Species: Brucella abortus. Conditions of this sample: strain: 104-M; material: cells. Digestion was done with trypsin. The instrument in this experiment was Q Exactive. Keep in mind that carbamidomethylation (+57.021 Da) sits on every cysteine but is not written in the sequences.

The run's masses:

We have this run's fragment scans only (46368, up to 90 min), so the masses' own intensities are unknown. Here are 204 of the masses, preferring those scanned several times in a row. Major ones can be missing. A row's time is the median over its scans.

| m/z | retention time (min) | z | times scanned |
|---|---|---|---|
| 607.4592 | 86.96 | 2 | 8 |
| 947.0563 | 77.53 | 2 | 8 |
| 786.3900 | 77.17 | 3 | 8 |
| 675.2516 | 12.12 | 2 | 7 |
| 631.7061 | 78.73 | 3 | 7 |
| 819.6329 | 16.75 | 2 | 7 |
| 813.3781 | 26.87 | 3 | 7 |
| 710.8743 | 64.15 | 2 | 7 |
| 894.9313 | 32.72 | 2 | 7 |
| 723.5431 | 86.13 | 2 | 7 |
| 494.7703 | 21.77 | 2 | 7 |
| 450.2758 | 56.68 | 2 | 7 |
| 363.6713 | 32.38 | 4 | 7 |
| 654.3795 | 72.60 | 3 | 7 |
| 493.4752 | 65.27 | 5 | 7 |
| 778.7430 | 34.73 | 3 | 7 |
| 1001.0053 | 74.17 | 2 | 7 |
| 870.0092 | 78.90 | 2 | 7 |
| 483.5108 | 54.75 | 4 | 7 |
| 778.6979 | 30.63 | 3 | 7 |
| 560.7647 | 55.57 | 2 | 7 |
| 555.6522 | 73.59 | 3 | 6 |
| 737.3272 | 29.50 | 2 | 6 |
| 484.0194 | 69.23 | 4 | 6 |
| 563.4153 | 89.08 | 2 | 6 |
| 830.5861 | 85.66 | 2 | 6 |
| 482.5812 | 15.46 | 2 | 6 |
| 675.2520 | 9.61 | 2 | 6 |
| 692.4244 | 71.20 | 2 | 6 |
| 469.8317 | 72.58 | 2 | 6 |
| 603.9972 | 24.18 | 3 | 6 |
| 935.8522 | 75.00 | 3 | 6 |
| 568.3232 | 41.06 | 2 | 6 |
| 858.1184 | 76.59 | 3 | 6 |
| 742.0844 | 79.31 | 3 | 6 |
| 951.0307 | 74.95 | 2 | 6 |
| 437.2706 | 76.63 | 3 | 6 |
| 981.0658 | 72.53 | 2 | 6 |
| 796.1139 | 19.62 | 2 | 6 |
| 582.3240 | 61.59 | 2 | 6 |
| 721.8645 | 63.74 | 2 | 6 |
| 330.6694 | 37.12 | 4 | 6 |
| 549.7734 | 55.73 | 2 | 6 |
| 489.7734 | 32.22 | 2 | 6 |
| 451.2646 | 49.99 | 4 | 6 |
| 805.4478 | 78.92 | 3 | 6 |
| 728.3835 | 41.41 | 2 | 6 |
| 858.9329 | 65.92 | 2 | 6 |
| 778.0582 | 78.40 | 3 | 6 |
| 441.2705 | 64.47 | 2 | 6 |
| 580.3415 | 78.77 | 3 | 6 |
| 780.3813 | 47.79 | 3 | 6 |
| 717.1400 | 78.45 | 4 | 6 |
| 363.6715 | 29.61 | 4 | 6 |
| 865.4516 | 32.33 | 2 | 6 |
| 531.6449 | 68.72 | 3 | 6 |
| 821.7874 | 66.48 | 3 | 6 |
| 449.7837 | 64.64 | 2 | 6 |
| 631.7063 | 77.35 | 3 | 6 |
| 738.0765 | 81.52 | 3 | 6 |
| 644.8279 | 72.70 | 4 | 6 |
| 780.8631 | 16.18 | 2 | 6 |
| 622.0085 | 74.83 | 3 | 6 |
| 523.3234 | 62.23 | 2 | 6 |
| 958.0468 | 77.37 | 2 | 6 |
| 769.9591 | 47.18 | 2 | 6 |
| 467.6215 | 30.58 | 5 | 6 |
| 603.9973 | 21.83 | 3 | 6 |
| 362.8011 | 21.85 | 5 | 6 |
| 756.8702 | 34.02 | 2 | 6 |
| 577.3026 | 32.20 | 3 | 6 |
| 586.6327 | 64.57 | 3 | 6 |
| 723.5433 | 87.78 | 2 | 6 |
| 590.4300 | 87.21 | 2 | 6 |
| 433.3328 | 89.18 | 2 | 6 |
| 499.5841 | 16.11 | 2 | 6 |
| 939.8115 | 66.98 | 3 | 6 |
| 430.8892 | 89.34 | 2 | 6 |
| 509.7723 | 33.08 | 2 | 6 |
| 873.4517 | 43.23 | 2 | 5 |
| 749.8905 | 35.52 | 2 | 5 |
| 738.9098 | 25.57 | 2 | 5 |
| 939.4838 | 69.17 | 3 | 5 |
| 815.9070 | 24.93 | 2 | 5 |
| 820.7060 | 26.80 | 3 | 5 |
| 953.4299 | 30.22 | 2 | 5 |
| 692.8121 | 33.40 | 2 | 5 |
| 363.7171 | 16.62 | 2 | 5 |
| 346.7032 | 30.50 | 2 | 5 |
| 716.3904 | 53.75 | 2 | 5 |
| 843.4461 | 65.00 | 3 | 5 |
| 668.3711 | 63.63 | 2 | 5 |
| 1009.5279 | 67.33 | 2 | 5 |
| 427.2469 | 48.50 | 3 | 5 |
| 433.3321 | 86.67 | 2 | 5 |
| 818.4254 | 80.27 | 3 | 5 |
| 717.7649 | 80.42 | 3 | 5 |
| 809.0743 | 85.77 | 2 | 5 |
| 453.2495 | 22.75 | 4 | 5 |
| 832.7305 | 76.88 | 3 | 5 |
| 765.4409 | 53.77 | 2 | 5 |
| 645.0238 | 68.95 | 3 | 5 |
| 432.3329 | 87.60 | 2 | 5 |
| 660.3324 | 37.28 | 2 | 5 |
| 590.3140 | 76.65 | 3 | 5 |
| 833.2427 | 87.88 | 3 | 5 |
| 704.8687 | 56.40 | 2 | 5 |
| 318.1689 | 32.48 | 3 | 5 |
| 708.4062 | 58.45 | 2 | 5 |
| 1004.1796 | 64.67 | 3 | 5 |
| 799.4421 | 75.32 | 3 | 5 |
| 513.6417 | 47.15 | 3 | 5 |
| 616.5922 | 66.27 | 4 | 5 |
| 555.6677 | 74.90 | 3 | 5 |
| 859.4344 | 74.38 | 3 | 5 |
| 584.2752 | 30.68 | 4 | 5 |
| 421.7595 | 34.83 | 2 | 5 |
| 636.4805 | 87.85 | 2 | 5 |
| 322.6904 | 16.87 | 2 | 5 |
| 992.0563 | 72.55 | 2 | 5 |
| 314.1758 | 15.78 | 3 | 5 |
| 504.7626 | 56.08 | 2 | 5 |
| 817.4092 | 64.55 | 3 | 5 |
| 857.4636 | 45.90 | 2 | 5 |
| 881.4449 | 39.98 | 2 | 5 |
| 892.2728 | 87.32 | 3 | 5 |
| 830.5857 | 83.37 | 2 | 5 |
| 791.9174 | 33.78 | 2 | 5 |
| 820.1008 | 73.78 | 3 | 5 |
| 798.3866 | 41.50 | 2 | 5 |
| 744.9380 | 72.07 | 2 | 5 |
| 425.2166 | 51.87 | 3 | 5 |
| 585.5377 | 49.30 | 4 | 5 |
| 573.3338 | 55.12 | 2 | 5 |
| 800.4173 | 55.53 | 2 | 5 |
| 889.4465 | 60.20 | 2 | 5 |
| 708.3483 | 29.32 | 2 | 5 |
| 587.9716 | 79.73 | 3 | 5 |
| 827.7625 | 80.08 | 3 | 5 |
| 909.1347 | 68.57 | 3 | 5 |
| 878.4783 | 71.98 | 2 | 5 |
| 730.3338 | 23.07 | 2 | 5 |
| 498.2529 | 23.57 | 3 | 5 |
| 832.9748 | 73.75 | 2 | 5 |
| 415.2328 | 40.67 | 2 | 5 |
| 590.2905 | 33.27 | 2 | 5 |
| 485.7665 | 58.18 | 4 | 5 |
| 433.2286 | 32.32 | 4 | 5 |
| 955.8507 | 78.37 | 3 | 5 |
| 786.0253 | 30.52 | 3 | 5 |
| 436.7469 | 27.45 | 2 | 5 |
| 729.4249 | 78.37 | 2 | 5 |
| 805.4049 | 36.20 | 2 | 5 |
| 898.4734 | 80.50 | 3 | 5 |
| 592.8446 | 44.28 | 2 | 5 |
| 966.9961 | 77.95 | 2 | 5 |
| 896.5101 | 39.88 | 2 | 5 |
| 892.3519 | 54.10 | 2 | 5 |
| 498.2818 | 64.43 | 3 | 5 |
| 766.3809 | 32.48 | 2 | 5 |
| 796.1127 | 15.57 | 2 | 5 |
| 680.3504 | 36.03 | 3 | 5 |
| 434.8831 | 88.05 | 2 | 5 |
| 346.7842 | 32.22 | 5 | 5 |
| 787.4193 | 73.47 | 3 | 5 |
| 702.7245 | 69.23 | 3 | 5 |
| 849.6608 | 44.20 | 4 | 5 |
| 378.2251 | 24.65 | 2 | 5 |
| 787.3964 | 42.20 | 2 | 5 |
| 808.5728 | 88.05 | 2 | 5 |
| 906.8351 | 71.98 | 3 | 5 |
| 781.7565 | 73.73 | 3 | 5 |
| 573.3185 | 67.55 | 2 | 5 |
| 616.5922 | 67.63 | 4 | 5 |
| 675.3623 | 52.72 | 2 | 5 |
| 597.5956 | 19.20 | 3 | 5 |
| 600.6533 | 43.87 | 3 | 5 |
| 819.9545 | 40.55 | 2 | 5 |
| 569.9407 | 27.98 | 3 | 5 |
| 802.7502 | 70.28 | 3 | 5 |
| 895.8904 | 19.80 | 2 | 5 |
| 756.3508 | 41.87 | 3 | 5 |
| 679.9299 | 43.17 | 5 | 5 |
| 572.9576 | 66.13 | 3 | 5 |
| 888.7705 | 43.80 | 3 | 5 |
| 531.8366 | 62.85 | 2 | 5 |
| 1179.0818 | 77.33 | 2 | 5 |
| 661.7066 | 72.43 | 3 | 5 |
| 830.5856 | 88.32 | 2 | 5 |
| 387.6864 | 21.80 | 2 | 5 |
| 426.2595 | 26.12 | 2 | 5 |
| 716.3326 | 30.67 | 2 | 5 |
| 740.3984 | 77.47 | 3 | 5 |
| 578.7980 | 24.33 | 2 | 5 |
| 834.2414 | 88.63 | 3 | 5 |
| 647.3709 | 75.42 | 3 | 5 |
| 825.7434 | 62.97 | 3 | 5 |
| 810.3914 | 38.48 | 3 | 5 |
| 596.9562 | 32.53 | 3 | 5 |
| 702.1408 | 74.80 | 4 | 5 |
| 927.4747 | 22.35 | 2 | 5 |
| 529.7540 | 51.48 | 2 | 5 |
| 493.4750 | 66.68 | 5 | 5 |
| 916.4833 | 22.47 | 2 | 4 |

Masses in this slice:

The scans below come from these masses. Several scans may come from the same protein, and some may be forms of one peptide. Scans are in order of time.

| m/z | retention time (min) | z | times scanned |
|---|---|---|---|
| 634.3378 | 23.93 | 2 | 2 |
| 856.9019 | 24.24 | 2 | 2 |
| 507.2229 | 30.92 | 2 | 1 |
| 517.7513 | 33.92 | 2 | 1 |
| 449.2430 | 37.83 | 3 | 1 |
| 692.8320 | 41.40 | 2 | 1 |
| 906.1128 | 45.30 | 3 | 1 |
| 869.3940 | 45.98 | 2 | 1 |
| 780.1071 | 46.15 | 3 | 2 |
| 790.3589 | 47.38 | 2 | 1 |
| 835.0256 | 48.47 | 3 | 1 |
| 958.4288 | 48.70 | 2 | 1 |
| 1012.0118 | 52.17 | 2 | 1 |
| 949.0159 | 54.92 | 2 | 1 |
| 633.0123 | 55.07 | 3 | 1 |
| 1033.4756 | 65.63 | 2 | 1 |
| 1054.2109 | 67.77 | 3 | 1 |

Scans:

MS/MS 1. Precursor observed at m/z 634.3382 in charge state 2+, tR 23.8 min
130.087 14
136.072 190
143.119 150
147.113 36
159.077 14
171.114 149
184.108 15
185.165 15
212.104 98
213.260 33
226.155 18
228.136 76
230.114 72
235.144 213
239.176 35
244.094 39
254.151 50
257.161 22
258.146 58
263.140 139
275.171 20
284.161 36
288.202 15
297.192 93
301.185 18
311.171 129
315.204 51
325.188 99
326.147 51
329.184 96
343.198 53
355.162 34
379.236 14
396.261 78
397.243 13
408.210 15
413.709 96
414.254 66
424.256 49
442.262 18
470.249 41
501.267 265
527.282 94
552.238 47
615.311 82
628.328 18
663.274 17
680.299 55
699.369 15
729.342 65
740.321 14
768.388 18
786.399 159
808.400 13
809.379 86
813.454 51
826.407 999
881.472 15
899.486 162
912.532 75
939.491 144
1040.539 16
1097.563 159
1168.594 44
Sequence: VAGTLPNNPEQK
Certainty: 0.99
Assignments: 826.41 y7, 501.27 y4, 1097.56 y10, 143.12 a2, 171.11 b2, 939.49 y8, 311.17 b4-H2O, 325.19 internal LPN, 212.10 internal PN, 329.18 b4, 413.71 y7++, 809.38 y7-NH3, 615.31 y5, 228.14 b3, 230.11 internal AGT, 258.15 y2-NH3, 680.30 internal PNNPEQ, 343.20 internal AGTL, 326.15 internal PNN, 424.26 b5-H2O, 552.24 internal PNNPE, 1168.59 y11, 470.25 y8++, 147.11 y1, 355.16 internal PEQ, 257.16 y2-H2O, 275.17 y2, 301.19 a4, 442.26 b5, 1040.54 y9, 184.11 internal PN-CO, 159.08 internal GT, 130.09 y1-NH3, 808.40 y7-H2O

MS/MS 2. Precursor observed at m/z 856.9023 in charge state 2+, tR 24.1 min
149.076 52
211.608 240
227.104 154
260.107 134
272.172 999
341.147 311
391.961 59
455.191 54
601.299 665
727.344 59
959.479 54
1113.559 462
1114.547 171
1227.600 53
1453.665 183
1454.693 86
Sequence: MQPENPGGTTVPNQDK
Certainty: 0.90
Assignments: 601.30 y5, 1113.56 y11, 341.15 internal PEN, 1453.67 y14, 227.10 internal PE, 260.11 b2, 727.34 y14++, 455.19 internal PNQD, 959.48 y9, 1227.60 y12

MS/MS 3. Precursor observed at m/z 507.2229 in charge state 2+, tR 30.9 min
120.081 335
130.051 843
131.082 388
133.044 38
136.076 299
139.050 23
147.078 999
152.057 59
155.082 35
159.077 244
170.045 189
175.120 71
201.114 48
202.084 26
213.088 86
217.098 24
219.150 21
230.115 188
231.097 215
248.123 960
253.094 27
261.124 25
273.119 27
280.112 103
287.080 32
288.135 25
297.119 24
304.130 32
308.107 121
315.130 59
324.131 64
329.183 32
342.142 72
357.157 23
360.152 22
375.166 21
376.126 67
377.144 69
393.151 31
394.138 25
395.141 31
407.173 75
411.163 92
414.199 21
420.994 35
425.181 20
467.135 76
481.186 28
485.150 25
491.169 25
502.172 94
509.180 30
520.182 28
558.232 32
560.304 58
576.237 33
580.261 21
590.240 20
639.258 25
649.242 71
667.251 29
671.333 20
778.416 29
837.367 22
Sequence: SAGGSCFVTQ
Certainty: 0.99
Assignments: 147.08 y1, 248.12 y2, 130.05 y1-NH3, 131.08 a2, 120.08 immonium F, 159.08 b2, 231.10 y2-NH3, 230.12 y2-H2O, 308.11 internal CF, 280.11 internal CF-CO, 502.17 b6-H2O, 407.17 internal CFV, 342.14 b5-H2O, 649.24 b7-H2O, 133.04 immonium C(cam), 329.18 y3-H2O, 395.14 internal SCF, 667.25 b7, 520.18 b6, 273.12 b4, 202.08 internal GGS, 639.26 a7, 837.37 y8-H2O, 360.15 b5

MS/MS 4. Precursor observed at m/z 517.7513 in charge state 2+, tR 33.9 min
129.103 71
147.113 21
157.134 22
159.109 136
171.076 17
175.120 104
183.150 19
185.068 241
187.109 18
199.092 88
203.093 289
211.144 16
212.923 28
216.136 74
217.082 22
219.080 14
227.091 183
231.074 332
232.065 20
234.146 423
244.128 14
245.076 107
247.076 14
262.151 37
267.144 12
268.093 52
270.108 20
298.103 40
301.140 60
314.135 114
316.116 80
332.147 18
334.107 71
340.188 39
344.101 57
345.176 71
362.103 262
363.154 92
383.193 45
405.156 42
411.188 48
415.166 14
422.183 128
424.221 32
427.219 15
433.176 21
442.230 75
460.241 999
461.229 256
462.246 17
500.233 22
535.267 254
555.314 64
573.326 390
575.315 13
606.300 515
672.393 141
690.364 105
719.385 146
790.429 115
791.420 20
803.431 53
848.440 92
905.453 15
Sequence: EDALALCSR
Certainty: 0.99
Assignments: 606.30 y5, 535.27 y4, 719.39 y6, 422.18 y3, 790.43 y7, 245.08 b2, 175.12 y1, 316.12 b3, 411.19 b4-H2O, 405.16 y3-NH3, 298.10 b3-H2O, 262.15 y2, 500.23 b5, 217.08 a2, 905.45 y8

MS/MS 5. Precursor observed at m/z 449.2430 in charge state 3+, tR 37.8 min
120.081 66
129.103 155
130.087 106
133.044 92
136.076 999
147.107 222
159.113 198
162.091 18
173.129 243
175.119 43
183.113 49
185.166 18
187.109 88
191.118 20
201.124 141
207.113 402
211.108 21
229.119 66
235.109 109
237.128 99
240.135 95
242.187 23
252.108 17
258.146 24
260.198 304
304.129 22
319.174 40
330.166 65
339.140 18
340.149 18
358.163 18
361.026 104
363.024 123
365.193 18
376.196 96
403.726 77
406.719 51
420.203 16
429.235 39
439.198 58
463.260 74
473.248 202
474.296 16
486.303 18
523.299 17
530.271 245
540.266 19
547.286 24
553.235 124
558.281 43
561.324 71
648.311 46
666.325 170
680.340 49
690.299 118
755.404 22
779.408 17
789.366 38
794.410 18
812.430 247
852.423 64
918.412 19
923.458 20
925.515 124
Sequence: YASVIGGHSVDIK
Certainty: 0.99
Assignments: 136.08 immonium Y, 207.11 a2, 260.20 y2, 812.43 y8, 159.11 internal SV-CO, 129.10 y1-H2O, 925.52 y9, 235.11 b2, 130.09 y1-NH3, 240.14 internal ASV-H2O, 187.11 internal SV, 463.26 y9++, 561.32 y5, 229.12 internal DI, 439.20 internal HSVD, 406.72 y8++, 258.15 internal ASV, 242.19 y2-H2O, 304.13 b3-H2O, 755.40 y7, 339.14 internal GGHS, 365.19 internal IGGH, 252.11 internal GGH, 474.30 y4
Likely also present: SLEVEVCGPGSGR (3+, m/z 449.55): 175.12 y1, 201.12 b2, 319.17 y3, 330.17 b3, 376.20 y4, 429.24 b4, 473.25 y5, 530.27 y6, 558.28 b5, 690.30 y7, 789.37 y8, 918.41 y9

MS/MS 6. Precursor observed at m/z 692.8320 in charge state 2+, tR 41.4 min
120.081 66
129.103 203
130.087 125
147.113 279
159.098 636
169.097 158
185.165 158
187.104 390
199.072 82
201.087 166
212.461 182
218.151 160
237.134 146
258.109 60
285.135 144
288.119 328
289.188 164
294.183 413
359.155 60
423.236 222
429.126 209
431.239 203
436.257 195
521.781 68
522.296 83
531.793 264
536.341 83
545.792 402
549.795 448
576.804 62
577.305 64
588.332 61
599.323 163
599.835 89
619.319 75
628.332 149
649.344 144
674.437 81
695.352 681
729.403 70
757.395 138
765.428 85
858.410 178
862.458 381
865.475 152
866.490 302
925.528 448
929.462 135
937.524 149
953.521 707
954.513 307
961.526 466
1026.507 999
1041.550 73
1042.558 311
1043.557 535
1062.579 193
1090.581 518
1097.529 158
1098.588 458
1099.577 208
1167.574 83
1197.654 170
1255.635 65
Sequence: TGEAPAYPYYPR
Certainty: 0.90
Assignments: 1026.51 y8, 695.35 y5, 288.12 b3, 858.41 y6, 1097.53 y9, 929.46 y7, 359.16 b4

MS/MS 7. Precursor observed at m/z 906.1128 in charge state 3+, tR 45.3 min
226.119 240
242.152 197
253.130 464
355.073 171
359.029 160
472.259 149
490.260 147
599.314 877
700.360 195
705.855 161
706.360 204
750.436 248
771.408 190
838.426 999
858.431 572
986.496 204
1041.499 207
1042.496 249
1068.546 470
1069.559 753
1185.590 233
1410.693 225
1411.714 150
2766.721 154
Sequence: DEIGALAAGNEPPAPQAQQSATPETPR
Certainty: 0.90
Assignments: 838.43 y16++, 599.31 b6, 858.43 y8, 1042.50 b11 isotope, 226.12 internal PQ, 1185.59 y11, 1410.69 y13, 1041.50 b11, 986.50 y9, 706.36 y13++ isotope, 242.15 internal IGA, 700.36 y6, 771.41 y7, 705.86 y13++

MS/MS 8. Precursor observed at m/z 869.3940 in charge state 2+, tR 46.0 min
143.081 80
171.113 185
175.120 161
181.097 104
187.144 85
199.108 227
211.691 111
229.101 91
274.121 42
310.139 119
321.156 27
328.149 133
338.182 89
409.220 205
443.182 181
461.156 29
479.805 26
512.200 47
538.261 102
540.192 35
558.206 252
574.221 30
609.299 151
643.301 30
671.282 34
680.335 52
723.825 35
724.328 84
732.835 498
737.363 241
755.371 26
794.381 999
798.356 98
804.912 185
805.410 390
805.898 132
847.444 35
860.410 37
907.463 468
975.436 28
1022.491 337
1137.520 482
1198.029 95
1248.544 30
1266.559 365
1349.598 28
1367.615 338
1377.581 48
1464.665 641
Sequence: AAMPTEDDLGGAAEAYR
Certainty: 0.99
Assignments: 794.38 y8, 1464.67 y14, 732.84 y14++, 1137.52 y11, 907.46 y9, 1266.56 y12, 1367.62 y13, 1022.49 y10, 558.21 internal PTEDD, 737.36 y7, 199.11 internal PT, 409.22 y3, 171.11 internal LG, 175.12 y1, 609.30 y5, 328.15 internal PTE, 310.14 internal PTE-H2O, 181.10 internal PT-H2O, 538.26 y4, 798.36 y15++, 229.10 internal MP, 338.18 y2, 724.33 y14-NH3++, 143.08 b2, 680.34 y6, 274.12 b3, 723.83 y14-H2O++, 1248.54 y12-H2O, 1349.60 y13-H2O, 321.16 y2-NH3

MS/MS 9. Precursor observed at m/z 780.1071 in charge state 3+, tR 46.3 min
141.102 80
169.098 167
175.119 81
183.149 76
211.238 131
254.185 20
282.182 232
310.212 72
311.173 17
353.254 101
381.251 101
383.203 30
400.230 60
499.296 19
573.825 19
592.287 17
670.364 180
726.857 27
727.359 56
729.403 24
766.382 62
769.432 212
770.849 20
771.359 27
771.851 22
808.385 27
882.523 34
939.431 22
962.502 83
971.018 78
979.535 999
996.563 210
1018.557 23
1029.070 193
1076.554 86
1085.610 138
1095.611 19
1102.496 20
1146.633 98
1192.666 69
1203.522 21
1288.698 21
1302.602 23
Sequence: APIVPSRPAEQPVNIVGNVPQR
Certainty: 0.99
Assignments: 979.54 y18++, 282.18 b3, 769.43 y7, 996.56 y9, 1029.07 y19++, 670.36 y6, 169.10 b2, 1085.61 y20++, 353.25 a4, 381.25 b4, 1146.63 b11, 175.12 y1, 141.10 a2, 971.02 y18-NH3++, 310.21 internal PIV, 1192.67 y11, 400.23 y3, 882.52 y8, 383.20 y3-NH3, 1018.56 b10, 254.19 a3, 1095.61 y10, 499.30 y4, 573.83 b11++, 311.17 internal PVN
Likely also present: QEVTYMSFEGGSPK (2+, m/z 780.36): 808.39 y8, 939.43 y9, 1102.50 y10, 1302.60 y12

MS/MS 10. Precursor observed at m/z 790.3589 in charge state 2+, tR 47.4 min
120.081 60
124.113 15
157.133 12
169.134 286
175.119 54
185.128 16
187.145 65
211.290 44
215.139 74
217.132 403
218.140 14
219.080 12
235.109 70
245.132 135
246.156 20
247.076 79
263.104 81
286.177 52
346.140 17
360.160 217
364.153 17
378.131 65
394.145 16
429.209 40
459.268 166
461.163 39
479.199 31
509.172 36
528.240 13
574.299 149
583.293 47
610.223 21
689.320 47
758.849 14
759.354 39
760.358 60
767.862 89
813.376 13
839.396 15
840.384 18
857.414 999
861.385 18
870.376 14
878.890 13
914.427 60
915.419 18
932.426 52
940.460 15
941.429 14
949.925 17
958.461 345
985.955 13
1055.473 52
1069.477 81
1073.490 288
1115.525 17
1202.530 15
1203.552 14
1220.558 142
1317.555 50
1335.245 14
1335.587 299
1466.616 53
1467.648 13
Sequence: IMDFDTPADDNVAR
Certainty: 0.99
Assignments: 857.41 y8, 958.46 y9, 1335.59 y12, 1073.49 y10, 360.16 b3, 459.27 y4, 574.30 y5, 1220.56 y11, 245.13 b2, 263.10 internal DF, 247.08 internal MD, 235.11 internal DF-CO, 378.13 internal DFD, 120.08 immonium F, 760.36 y7, 175.12 y1, 1466.62 y13, 1055.47 y10-H2O, 689.32 y6, 429.21 y8++, 509.17 internal MDFD, 246.16 y2, 840.38 y8-NH3, 364.15 internal FDT, 346.14 internal FDT-H2O, 394.15 internal MDF, 839.40 y8-H2O, 940.46 y9-H2O, 941.43 y9-NH3, 528.24 y10-H2O++, 219.08 internal MD-CO

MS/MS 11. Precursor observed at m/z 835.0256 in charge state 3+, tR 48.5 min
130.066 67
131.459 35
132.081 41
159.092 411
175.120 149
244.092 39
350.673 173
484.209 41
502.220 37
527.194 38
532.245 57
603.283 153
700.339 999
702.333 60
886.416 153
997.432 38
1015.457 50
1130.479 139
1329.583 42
Sequence: EDTGVQDNWQAQDEWPAQNDR picked at isotope +1
Certainty: 0.90
Assignments: 700.34 y6, 159.09 immonium W, 350.67 y6++, 603.28 y5, 886.42 y7, 175.12 y1, 1130.48 y9, 532.25 y4, 1015.46 y8, 1329.58 y11, 484.21 b5-H2O, 244.09 internal QD, 997.43 y8-H2O, 502.22 b5

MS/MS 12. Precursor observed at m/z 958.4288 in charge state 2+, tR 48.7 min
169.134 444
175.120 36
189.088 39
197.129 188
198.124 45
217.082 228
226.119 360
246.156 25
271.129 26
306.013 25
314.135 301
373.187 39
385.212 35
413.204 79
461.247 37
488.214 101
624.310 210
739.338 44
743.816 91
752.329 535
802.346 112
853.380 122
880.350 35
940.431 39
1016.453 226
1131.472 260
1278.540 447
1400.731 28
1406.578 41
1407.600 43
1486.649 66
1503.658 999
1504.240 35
Sequence: SEPVPQFDYNDYSQAR
Certainty: 0.99
Assignments: 1503.66 y12, 752.33 y12++, 1278.54 y10, 169.13 internal PV-CO, 226.12 internal PQ, 314.14 b3, 1131.47 y9, 217.08 b2, 1016.45 y8, 624.31 y5, 197.13 internal PV, 853.38 y7, 488.21 internal PQFD, 743.82 y12-NH3++, 413.20 b4, 198.12 internal PQ-CO, 739.34 y6, 373.19 internal PQF, 189.09 a2, 461.25 y4, 175.12 y1, 246.16 y2

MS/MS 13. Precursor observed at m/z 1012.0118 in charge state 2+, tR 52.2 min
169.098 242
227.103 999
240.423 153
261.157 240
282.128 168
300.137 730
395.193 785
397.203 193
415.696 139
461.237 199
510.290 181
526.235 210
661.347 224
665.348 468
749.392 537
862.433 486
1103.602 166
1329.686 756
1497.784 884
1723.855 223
Sequence: MPAPEPAPEVETLTVAENK
Certainty: 0.90
Assignments: 227.10 internal PE, 1497.78 y14, 395.19 internal PAPE, 1329.69 y12, 300.14 b3, 749.39 y14++, 862.43 y16++, 665.35 y12++, 169.10 internal PA, 261.16 y2, 661.35 y6, 1723.86 y16, 526.24 b5, 461.24 y4, 282.13 b3-H2O, 1103.60 y10

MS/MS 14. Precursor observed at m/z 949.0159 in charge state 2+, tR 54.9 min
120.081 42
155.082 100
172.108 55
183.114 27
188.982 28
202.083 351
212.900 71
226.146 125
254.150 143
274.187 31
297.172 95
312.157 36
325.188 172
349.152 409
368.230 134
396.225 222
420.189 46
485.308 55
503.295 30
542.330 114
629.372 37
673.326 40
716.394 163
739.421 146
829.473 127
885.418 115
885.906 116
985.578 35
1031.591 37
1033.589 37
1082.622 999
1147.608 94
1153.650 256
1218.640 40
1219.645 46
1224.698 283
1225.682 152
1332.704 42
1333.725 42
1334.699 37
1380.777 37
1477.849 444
Sequence: SNFAPGVAAPGVLSSGPQLK
Certainty: 0.99
Assignments: 1082.62 y11, 1477.85 y16, 349.15 b3, 202.08 b2, 1224.70 y13, 1153.65 y12, 396.23 internal GPQL, 325.19 internal APGV, 716.39 y7, 739.42 y16++, 254.15 internal PGV, 829.47 y8, 542.33 y5, 155.08 internal PG, 485.31 y4, 420.19 b4, 120.08 immonium F, 673.33 b7, 629.37 y6, 1380.78 y15, 985.58 y10

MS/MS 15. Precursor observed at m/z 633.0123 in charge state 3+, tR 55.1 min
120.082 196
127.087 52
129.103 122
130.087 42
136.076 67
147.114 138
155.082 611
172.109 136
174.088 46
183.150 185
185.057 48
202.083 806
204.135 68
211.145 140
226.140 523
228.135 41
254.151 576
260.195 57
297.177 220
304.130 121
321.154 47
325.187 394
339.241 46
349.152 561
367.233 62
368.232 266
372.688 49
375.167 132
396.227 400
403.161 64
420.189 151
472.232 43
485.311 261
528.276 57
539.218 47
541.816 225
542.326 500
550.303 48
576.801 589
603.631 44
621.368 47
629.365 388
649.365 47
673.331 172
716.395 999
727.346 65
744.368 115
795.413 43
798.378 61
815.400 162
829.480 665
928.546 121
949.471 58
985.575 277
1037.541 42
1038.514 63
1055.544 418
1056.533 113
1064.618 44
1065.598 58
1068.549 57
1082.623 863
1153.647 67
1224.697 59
The same neutral mass as scan 14, at another charge and at about the same time. The peaks in common include that scan's y5, y6, y7, y8, y10, y11, y12 and y13.
Sequence: SNFAPGVAAPGVLSSGPQLK
Certainty: 0.99
Assignments: 716.40 y7, 1082.62 y11, 202.08 b2, 829.48 y8, 155.08 internal PG, 254.15 internal PGV, 349.15 b3, 542.33 y5, 396.23 internal GPQL, 325.19 internal APGV, 629.37 y6, 985.58 y10, 485.31 y4, 541.82 y11++, 120.08 immonium F, 673.33 b7, 815.40 b9, 420.19 b4, 147.11 y1, 129.10 y1-H2O, 928.55 y9, 744.37 b8, 1153.65 y12, 727.35 b8-NH3, 403.16 b4-NH3, 367.23 internal PGVL, 798.38 b9-NH3, 1224.70 y13, 1065.60 y11-NH3, 1068.55 b12, 260.20 y2, 127.09 internal PG-CO, 185.06 b2-NH3, 321.15 a3, 174.09 a2, 1064.62 y11-H2O, 130.09 y1-NH3, 228.14 internal GVA

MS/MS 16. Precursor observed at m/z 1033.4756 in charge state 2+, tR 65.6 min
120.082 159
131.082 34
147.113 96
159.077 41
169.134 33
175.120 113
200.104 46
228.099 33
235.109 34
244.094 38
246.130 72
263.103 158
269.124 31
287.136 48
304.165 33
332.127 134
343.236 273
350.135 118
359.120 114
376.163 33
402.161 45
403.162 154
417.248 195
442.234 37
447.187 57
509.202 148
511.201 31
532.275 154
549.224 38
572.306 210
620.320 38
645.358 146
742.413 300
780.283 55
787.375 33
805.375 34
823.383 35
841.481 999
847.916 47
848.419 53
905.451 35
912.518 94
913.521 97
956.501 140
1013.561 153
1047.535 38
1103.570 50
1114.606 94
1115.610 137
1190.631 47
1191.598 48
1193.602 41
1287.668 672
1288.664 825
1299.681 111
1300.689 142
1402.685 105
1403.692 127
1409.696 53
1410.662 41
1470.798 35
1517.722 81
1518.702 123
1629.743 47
Sequence: FDSAQDDPSFDPVLDLER
Certainty: 0.99
Assignments: 841.48 y7, 1288.66 y11 isotope, 1287.67 y11, 417.25 y3, 120.08 immonium F, 263.10 b2, 532.28 y4, 403.16 b4-H2O, 645.36 y5, 956.50 y8, 332.13 b3-H2O, 1403.69 y12 isotope, 350.14 b3, 359.12 internal QDD, 175.12 y1, 1402.69 y12, 1517.72 y13, 447.19 internal DPSF, 1103.57 y9, 287.14 y2-NH3, 200.10 internal AQ, 402.16 internal DSAQ, 159.08 internal SA, 549.22 b5, 244.09 internal QD, 823.38 y14++, 235.11 a2, 131.08 internal SA-CO, 304.17 y2
Likely also present: SGTLTYEAVFQTSNEGLGQTTAVGIGGDPVK (3+, m/z 1033.19): 147.11 y1, 343.24 y3, 572.31 y6, 742.41 y8, 912.52 y10, 1013.56 y11, 1114.61 y12

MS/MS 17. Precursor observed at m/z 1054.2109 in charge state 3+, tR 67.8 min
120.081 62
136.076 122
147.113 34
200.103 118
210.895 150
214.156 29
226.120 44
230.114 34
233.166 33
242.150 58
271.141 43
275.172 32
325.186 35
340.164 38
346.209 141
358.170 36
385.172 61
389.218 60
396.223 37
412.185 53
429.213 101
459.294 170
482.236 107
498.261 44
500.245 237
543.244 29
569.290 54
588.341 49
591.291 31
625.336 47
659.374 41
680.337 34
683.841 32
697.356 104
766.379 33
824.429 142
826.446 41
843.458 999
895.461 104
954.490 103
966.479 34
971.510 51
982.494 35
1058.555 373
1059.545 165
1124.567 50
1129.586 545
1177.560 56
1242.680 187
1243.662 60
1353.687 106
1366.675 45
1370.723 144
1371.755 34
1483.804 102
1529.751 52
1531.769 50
Sequence: AQASAAPQVASAAGAGGYFIQIASQPSAELAQK picked at isotope +1
Certainty: 0.99
Assignments: 843.46 y8, 1129.59 y11, 1058.56 y10, 500.25 b6, 1242.68 y12, 459.29 y4, 1370.72 y13, 824.43 b9, 346.21 y3, 136.08 immonium Y, 200.10 b2, 482.24 b6-H2O, 1353.69 y13-NH3, 895.46 b10, 954.49 y18++, 1483.80 y14, 429.21 b5, 120.08 immonium F, 385.17 internal PSAE, 389.22 internal FIQ, 242.15 internal IQ, 569.29 internal PSAELA, 412.19 b5-NH3, 1529.75 b18, 971.51 y9, 1124.57 b13, 588.34 y5, 1366.68 b17, 226.12 internal PQ, 271.14 b3, 826.45 y8-NH3, 659.37 y6, 340.16 b4-H2O, 396.22 internal APQV, 358.17 b4, 982.49 b11, 325.19 internal PQV, 147.11 y1, 230.11 internal ASA, 275.17 y2, 214.16 internal IQ-CO

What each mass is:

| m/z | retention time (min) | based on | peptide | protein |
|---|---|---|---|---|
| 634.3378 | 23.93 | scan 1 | VAGTLPNNPEQK | SPOR domain-containing protein (Q57DM9) |
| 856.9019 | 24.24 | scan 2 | MQPENPGGTTVPNQDK | SPOR domain-containing protein (Q57DM9) |
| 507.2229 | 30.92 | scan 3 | SAGGSCFVTQ | SPOR domain-containing protein (Q57DM9) |
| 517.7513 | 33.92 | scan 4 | EDALALCSR | SPOR domain-containing protein (Q57DM9) |
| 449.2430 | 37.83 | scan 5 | YASVIGGHSVDIK | SPOR domain-containing protein (Q57DM9) |
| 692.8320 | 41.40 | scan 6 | TGEAPAYPYYPR | SPOR domain-containing protein (Q57DM9) |
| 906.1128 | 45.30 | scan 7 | DEIGALAAGNEPPAPQAQQSATPETPR | SPOR domain-containing protein (Q57DM9) |
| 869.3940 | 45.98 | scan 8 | AAMPTEDDLGGAAEAYR | SPOR domain-containing protein (Q57DM9) |
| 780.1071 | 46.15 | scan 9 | APIVPSRPAEQPVNIVGNVPQR | SPOR domain-containing protein (Q57DM9) |
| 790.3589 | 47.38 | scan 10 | IMDFDTPADDNVAR | SPOR domain-containing protein (Q57DM9) |
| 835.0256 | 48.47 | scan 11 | EDTGVQDNWQAQDEWPAQNDR picked at isotope +1 | SPOR domain-containing protein (Q57DM9) |
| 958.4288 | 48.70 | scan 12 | SEPVPQFDYNDYSQAR | SPOR domain-containing protein (Q57DM9) |
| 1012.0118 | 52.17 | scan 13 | MPAPEPAPEVETLTVAENK | SPOR domain-containing protein (Q57DM9) |
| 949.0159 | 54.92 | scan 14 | SNFAPGVAAPGVLSSGPQLK | SPOR domain-containing protein (Q57DM9) |
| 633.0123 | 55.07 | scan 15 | SNFAPGVAAPGVLSSGPQLK | SPOR domain-containing protein (Q57DM9) |
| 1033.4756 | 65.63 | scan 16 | FDSAQDDPSFDPVLDLER | SPOR domain-containing protein (Q57DM9) |
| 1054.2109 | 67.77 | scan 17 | AQASAAPQVASAAGAGGYFIQIASQPSAELAQK picked at isotope +1 | SPOR domain-containing protein (Q57DM9) |

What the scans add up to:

- Scans 1, 2, 3, 4, 5, 6, 7, 8, 9, 10, 11, 12, 13, 14, 15, 16 and 17: 16 peptides of SPOR domain-containing protein (BruAb1_0890, Q57DM9). These scans cover residues 28-41, 60-77, 152-167, 213-233, 339-370, 507-525, 655-671, 721-736, 742-753, 843-869, 874-928, 937-949, 970-978 and 981-990 of its 990 residues.